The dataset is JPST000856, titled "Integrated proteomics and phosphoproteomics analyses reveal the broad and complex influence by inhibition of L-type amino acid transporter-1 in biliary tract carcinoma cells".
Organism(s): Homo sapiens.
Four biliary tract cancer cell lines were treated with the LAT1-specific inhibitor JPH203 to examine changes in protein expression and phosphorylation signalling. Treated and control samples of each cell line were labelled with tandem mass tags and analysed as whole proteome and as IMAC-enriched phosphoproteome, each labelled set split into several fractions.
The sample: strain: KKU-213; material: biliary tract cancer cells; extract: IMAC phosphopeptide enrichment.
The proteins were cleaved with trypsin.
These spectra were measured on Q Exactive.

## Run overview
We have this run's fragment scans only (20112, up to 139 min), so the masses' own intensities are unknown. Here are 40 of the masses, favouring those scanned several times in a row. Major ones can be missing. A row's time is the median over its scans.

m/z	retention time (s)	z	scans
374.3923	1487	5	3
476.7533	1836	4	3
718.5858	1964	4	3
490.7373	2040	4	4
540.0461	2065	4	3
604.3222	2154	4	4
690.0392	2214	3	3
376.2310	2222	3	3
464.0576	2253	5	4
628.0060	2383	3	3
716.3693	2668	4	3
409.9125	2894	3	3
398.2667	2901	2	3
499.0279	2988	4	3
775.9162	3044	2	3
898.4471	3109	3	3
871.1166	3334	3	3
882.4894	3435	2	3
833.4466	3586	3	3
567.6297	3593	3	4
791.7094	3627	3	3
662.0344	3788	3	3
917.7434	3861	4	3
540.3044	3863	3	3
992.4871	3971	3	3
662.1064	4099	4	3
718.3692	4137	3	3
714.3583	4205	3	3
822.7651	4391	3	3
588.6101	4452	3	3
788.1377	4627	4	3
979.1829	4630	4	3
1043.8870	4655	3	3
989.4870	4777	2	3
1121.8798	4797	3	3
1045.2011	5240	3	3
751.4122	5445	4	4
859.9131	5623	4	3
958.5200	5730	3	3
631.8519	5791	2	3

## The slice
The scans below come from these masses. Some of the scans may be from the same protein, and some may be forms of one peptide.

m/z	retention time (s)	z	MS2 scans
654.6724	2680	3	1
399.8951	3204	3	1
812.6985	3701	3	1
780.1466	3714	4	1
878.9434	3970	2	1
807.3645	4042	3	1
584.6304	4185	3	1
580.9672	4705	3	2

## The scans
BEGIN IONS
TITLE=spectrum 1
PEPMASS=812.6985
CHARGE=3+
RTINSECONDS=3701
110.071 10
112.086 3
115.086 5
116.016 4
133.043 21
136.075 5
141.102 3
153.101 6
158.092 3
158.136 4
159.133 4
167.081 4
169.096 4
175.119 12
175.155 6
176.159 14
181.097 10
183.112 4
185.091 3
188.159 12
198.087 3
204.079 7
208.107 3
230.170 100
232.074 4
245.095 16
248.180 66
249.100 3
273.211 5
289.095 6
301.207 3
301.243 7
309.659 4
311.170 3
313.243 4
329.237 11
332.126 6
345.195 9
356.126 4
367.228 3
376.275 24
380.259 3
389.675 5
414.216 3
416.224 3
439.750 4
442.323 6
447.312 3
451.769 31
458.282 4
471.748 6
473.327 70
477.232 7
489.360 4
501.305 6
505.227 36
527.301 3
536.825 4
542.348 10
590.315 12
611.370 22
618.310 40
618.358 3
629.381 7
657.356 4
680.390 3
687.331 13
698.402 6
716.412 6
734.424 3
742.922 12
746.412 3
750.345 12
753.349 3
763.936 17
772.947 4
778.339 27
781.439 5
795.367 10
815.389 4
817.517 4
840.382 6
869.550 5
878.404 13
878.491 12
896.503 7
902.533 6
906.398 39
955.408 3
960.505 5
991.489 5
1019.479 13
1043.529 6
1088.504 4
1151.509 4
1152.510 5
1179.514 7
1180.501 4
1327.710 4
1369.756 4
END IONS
Plausible peptides:
1. [TMT6plex]-DC[Carbamidomethyl]LC[Carbamidomethyl]QLC[Carbamidomethyl]AQPM[Oxidation]SSS[Phospho]PK[TMT6plex] (90%)
2. [TMT6plex]-DC[Carbamidomethyl]LC[Carbamidomethyl]QLC[Carbamidomethyl]AQPM[Oxidation]SS[Phospho]SPK[TMT6plex] (5%)
Positional isomers that this scan does not fully resolve.
What each peak is for the leading candidate: immonium C(cam) = 133.04, tag ion = 230.17, internal PM[Oxidation]S = 332.13, b1 = 345.20, y1 = 376.28, y2 = 473.33, a2 = 477.23, b2 = 505.23, y3-H3PO4 = 542.35, a3 = 590.32, b3 = 618.31, y4-H3PO4 = 629.38, y5-H3PO4 = 716.41, a4 = 750.35, b4 = 778.34, a5 = 878.40, b5 = 906.40, y7-H3PO4 = 960.51, a6 = 991.49, b6 = 1019.48, a7 = 1151.51, a7 isotope = 1152.51, b7 = 1179.51

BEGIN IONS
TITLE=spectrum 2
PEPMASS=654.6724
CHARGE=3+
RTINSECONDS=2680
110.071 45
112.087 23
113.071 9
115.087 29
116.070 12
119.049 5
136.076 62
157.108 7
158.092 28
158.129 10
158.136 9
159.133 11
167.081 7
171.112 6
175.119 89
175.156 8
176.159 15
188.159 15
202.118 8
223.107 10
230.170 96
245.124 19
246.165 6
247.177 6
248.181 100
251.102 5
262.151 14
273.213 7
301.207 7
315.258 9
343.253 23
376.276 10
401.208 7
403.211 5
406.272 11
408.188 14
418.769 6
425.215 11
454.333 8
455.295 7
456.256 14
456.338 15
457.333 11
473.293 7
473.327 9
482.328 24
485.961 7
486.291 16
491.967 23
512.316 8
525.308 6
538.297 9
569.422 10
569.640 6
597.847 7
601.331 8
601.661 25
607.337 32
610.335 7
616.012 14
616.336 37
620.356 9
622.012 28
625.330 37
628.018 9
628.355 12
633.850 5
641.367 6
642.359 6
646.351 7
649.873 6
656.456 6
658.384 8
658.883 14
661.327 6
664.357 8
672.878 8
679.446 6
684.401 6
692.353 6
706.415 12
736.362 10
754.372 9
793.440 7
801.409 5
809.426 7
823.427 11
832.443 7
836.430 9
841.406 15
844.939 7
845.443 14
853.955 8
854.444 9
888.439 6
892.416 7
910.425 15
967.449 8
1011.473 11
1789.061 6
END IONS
Plausible peptides:
1. [TMT6plex]-LRPTRTS[Phospho]SESIYSR (85%)
2. [TMT6plex]-LRPTRT[Phospho]SSESIYSR (10%)
Positional isomers that this scan does not fully resolve.
What each peak is for the leading candidate: immonium R-NH3 = 112.09, immonium Y = 136.08, y1-H2O = 157.11, y1-NH3 = 158.09, y1 = 175.12, tag ion = 230.17, y2-NH3 = 245.12, y2 = 262.15, a1 = 315.26, b1 = 343.25, y3-NH3 = 408.19, b5-NH3++ = 418.77, y3 = 425.22, internal PTRT = 456.26, b2-NH3 = 482.33, b7-H3PO4++ = 512.32, y4 = 538.30, b9-H3PO4++ = 620.36, precursor-H3PO4+++ = 622.01, y5 = 625.33, b4-H2O = 679.45, y6-H2O = 736.36, y6 = 754.37, y7 = 841.41, y8-H3PO4 = 910.43, y9-H3PO4 = 1011.47

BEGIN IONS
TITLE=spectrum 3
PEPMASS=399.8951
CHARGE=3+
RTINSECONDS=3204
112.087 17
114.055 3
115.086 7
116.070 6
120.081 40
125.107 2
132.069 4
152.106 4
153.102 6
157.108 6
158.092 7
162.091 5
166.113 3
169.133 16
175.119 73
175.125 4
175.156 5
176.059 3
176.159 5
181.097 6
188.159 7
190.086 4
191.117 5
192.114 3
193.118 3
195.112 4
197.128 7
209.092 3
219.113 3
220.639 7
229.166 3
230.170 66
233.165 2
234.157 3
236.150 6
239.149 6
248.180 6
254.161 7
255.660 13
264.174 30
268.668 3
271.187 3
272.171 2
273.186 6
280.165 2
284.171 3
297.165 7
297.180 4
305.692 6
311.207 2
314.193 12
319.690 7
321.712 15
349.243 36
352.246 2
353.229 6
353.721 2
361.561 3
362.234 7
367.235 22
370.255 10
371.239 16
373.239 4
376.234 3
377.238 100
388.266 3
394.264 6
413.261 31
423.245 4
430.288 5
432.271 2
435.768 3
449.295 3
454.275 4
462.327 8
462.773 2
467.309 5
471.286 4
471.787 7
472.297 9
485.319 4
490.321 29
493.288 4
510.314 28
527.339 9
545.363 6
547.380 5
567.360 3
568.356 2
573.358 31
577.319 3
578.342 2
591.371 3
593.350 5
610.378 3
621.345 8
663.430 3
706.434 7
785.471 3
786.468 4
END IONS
Plausible peptides:
1. [TMT6plex]-FLT[Phospho]PVRR (80%)
2. [TMT6plex]-FIT[Phospho]PVRR (20%)
Mass alone cannot separate the I and L versions.
What each peak is for the leading candidate: immonium R-NH3 = 112.09, immonium F = 120.08, y1-H2O = 157.11, y1-NH3 = 158.09, y2++ = 166.11, internal PV-CO = 169.13, y1 = 175.12, internal PV = 197.13, tag ion = 230.17, y4-NH3++ = 255.66, y4++ = 264.17, y5-H3PO4++ = 305.69, y2-NH3 = 314.19, a1 = 349.24, internal PVR = 353.23, y6-H3PO4++ = 362.23, precursor-H3PO4+++ = 367.24, b1 = 377.24, y3-NH3 = 413.26, y3 = 430.29, a2 = 462.33, b2 = 490.32, y4-NH3 = 510.31, y4 = 527.34, b3-H3PO4 = 573.36, y5-H3PO4 = 610.38

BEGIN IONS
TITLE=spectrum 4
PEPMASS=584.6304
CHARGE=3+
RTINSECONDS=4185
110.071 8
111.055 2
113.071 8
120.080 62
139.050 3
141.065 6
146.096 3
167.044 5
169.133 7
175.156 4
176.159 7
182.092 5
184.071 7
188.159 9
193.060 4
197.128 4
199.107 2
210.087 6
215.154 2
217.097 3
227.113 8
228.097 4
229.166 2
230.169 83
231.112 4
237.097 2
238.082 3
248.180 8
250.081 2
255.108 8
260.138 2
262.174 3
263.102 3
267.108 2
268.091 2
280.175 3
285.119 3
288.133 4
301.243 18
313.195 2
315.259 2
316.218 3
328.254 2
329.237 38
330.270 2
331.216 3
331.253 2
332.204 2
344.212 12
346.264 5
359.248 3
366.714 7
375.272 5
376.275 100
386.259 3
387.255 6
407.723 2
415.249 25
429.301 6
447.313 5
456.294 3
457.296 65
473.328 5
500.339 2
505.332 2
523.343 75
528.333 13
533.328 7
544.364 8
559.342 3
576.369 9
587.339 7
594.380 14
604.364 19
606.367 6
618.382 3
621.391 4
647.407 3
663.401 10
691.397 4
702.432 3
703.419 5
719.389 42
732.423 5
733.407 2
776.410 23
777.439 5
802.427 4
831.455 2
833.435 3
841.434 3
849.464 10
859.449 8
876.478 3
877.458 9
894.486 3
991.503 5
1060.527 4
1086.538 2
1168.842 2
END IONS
Plausible peptides:
1. [TMT6plex]-VQFDGTNS[Phospho]AFK[TMT6plex] (99%)
What each peak is: immonium F = 120.08, tag ion = 230.17, y2++ = 262.17, internal FD = 263.10, a1 = 301.24, b1 = 329.24, y4-H3PO4++ = 332.20, y1-NH3 = 359.25, y1 = 376.28, a2 = 429.30, b2 = 457.30, y2-H2O = 505.33, y2 = 523.34, a3 = 576.37, b3-NH3 = 587.34, y3 = 594.38, b3 = 604.36, y4-H3PO4 = 663.40, a4 = 691.40, b4 = 719.39, b5 = 776.41, y5-H3PO4 = 777.44, a6 = 849.46, b6-H2O = 859.45, b6 = 877.46, b7 = 991.50, b8-H3PO4 = 1060.53

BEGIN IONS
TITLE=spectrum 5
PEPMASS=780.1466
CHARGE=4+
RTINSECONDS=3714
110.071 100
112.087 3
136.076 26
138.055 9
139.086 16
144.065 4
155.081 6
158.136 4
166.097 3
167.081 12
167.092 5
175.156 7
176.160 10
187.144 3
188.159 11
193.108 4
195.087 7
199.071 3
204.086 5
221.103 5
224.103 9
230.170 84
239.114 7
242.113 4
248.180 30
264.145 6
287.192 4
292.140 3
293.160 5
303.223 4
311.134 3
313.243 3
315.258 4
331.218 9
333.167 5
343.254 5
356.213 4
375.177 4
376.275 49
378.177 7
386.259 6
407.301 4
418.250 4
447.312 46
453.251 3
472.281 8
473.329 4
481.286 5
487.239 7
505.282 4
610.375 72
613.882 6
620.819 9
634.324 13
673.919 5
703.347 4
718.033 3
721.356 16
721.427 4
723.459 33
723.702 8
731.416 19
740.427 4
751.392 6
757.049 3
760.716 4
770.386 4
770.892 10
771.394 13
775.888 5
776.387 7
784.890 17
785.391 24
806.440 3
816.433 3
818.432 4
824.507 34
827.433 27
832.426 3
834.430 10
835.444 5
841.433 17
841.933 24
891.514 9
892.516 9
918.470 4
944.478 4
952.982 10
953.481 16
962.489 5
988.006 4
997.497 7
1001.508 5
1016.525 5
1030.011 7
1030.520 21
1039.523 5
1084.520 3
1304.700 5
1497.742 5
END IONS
Plausible peptides:
1. [TMT6plex]-TSSESIYSRPGSSIPGS[Phospho]PGHTIYAK[TMT6plex] (90%)
What each peak is: immonium H = 110.07, immonium R-NH3 = 112.09, immonium Y = 136.08, internal PG = 155.08, internal GH-CO = 167.09, internal GH = 195.09, internal HT-H2O = 221.10, internal PGS-H2O = 224.10, tag ion = 230.17, internal HT = 239.11, internal PGS = 242.11, internal PGH = 292.14, a1 = 303.22, b1 = 331.22, y1 = 376.28, b2 = 418.25, y2 = 447.31, y6-H2O++ = 472.28, y6++ = 481.29, b3 = 505.28, y3 = 610.38, b9++ = 620.82, b4 = 634.32, b5-H2O = 703.35, b5 = 721.36, y4 = 723.46, precursor-NH3++++ = 775.89, b13++ = 784.89, b13++ isotope = 785.39, b6-H2O = 816.43, y5 = 824.51, b14-H2O++ = 832.43, b14++ = 841.43, b14++ isotope = 841.93, b16++ = 918.47, b17-H3PO4++ = 952.98, b17-H3PO4++ isotope = 953.48, b7 = 997.50, b18-H3PO4++ = 1001.51, b19-H3PO4++ = 1030.01

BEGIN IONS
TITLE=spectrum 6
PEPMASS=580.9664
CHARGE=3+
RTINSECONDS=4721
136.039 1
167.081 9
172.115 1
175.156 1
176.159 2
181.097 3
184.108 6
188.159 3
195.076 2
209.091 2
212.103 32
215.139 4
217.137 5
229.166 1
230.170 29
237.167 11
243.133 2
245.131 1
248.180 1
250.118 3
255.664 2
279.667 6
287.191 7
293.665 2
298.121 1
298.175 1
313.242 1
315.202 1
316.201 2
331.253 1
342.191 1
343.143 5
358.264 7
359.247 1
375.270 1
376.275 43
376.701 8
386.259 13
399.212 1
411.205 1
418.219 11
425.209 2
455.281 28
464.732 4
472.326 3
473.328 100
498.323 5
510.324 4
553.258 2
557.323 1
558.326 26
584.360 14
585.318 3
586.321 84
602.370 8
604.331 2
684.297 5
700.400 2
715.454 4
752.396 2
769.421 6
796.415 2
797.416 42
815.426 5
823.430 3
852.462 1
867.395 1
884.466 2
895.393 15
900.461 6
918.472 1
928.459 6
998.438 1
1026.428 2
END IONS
Plausible peptides:
1. [TMT6plex]-GVS[Phospho]MPNMLEPK[TMT6plex] (99%)
What each peak is: internal PN-CO = 184.11, internal PN = 212.10, internal LE-CO = 215.14, internal ML-CO = 217.14, tag ion = 230.17, y2++ = 237.17, internal LE = 243.13, internal ML = 245.13, b1 = 287.19, internal MPN = 343.14, a2 = 358.26, y1-NH3 = 359.25, y1 = 376.28, b2 = 386.26, b3-H3PO4 = 455.28, y2 = 473.33, b3 = 553.26, y3-H2O = 584.36, b4-H3PO4 = 586.32, y3 = 602.37, b4 = 684.30, y4 = 715.45, b6-H3PO4 = 797.42, a6 = 867.40, b6 = 895.39, b7-H3PO4 = 928.46, a7 = 998.44, b7 = 1026.43

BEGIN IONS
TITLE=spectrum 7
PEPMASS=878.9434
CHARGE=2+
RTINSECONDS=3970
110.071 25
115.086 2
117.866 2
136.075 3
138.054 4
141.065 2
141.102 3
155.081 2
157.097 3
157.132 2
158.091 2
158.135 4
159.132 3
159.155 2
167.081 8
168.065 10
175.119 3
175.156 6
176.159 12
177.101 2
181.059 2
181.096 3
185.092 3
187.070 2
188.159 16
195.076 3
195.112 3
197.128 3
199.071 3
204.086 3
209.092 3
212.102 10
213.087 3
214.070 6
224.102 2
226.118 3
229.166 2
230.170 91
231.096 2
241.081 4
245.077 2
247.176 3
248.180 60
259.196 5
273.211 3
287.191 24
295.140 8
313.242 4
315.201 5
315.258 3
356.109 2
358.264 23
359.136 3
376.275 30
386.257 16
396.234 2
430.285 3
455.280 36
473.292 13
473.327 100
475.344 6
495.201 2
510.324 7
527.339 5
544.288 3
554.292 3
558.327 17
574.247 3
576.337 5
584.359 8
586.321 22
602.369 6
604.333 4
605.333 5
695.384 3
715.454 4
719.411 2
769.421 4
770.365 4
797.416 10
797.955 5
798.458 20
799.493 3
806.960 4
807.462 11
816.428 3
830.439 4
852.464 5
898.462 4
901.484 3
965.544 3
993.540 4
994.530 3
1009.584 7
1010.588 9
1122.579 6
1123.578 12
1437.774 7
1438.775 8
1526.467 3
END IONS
Relative to scan 6, the neutral mass is about 15.99 Da heavier. The peaks in common include that scan's b1, b2, y1, y2, y3 and y4.
Plausible peptides:
1. [TMT6plex]-GVS[Phospho]MPNM[Oxidation]LEPK[TMT6plex] (99%)
What each peak is: tag ion = 230.17, a1 = 259.20, b1 = 287.19, a2 = 358.26, internal PNM[Oxidation] = 359.14, y1 = 376.28, b2 = 386.26, b3-H3PO4 = 455.28, y2 = 473.33, y3-H2O = 584.36, b4-H3PO4 = 586.32, y3 = 602.37, y4 = 715.45, b6-H3PO4 = 797.42, y7-CH4SO = 1009.58

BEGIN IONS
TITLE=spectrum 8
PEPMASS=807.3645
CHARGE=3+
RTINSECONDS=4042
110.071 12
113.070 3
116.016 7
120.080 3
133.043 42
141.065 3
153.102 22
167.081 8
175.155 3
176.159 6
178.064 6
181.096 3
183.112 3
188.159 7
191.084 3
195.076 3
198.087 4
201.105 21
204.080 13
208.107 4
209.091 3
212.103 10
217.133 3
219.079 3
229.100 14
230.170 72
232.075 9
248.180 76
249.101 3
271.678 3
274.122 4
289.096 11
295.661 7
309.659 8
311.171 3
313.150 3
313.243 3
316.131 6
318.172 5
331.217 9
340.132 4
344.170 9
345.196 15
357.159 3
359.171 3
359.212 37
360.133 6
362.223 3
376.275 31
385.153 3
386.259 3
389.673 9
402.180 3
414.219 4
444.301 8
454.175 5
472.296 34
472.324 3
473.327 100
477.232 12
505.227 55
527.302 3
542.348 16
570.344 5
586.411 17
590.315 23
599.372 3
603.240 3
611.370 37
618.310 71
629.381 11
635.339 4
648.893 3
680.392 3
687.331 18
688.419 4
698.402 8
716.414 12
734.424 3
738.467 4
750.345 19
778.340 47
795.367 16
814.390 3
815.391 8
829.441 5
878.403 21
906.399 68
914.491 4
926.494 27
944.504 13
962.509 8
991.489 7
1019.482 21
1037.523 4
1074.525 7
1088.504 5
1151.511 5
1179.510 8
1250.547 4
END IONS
Relative to scan 1, this peptide measures about 16.00 Da lighter. The peaks in common include that scan's b2, b3, b4, b5, b6, b7, y1 and y2.
Plausible peptides:
1. [TMT6plex]-DC[Carbamidomethyl]LC[Carbamidomethyl]QLC[Carbamidomethyl]AQPMSSS[Phospho]PK[TMT6plex] (98%)
What each peak is: immonium C(cam) = 133.04, tag ion = 230.17, y3-H3PO4++ = 271.68, internal PMS = 316.13, b1 = 345.20, internal QPM = 357.16, internal C[Carbamidomethyl]AQ = 360.13, y1 = 376.28, internal LC[Carbamidomethyl]Q = 402.18, y2 = 473.33, a2 = 477.23, b2 = 505.23, y3-H3PO4 = 542.35, a3 = 590.32, b3 = 618.31, y4-H3PO4 = 629.38, y5-H3PO4 = 716.41, a4 = 750.35, b4 = 778.34, y5 = 814.39, a5 = 878.40, b5 = 906.40, y7-H3PO4 = 944.50, a6 = 991.49, b6 = 1019.48, a7 = 1151.51, b7 = 1179.51, b8 = 1250.55

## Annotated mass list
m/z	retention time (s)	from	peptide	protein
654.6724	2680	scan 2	[TMT6plex]-LRPTRTS[Phospho]SESIYSR (site uncertain)	ABLIM1
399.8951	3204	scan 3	[TMT6plex]-FLT[Phospho]PVRR (I or L uncertain)	CKAP2 (or a close relative)
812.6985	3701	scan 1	[TMT6plex]-DC[Carbamidomethyl]LC[Carbamidomethyl]QLC[Carbamidomethyl]AQPM[Oxidation]SSS[Phospho]PK[TMT6plex] (site uncertain)	ABLIM1
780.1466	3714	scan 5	[TMT6plex]-TSSESIYSRPGSSIPGS[Phospho]PGHTIYAK[TMT6plex]	ABLIM1
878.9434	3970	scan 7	[TMT6plex]-GVS[Phospho]MPNM[Oxidation]LEPK[TMT6plex]	ABLIM1
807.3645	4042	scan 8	[TMT6plex]-DC[Carbamidomethyl]LC[Carbamidomethyl]QLC[Carbamidomethyl]AQPMSSS[Phospho]PK[TMT6plex]	ABLIM1
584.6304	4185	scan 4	[TMT6plex]-VQFDGTNS[Phospho]AFK[TMT6plex]	CKAP2
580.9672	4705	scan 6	[TMT6plex]-GVS[Phospho]MPNMLEPK[TMT6plex]	ABLIM1

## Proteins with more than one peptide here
- Scans 1, 2, 5, 6, 7 and 8: 4 peptides of Actin-binding LIM protein 1 (ABLIM1, O14639). These scans cover residues 203-218, 346-375 and 704-714 of its 778 residues.
- Scans 3 and 4: 2 peptides of Cytoskeleton-associated protein 2 (CKAP2, Q8WWK9). These scans cover residues 607-617 and 621-627 of its 683 residues. 1 of the peptides could also come from a close relative.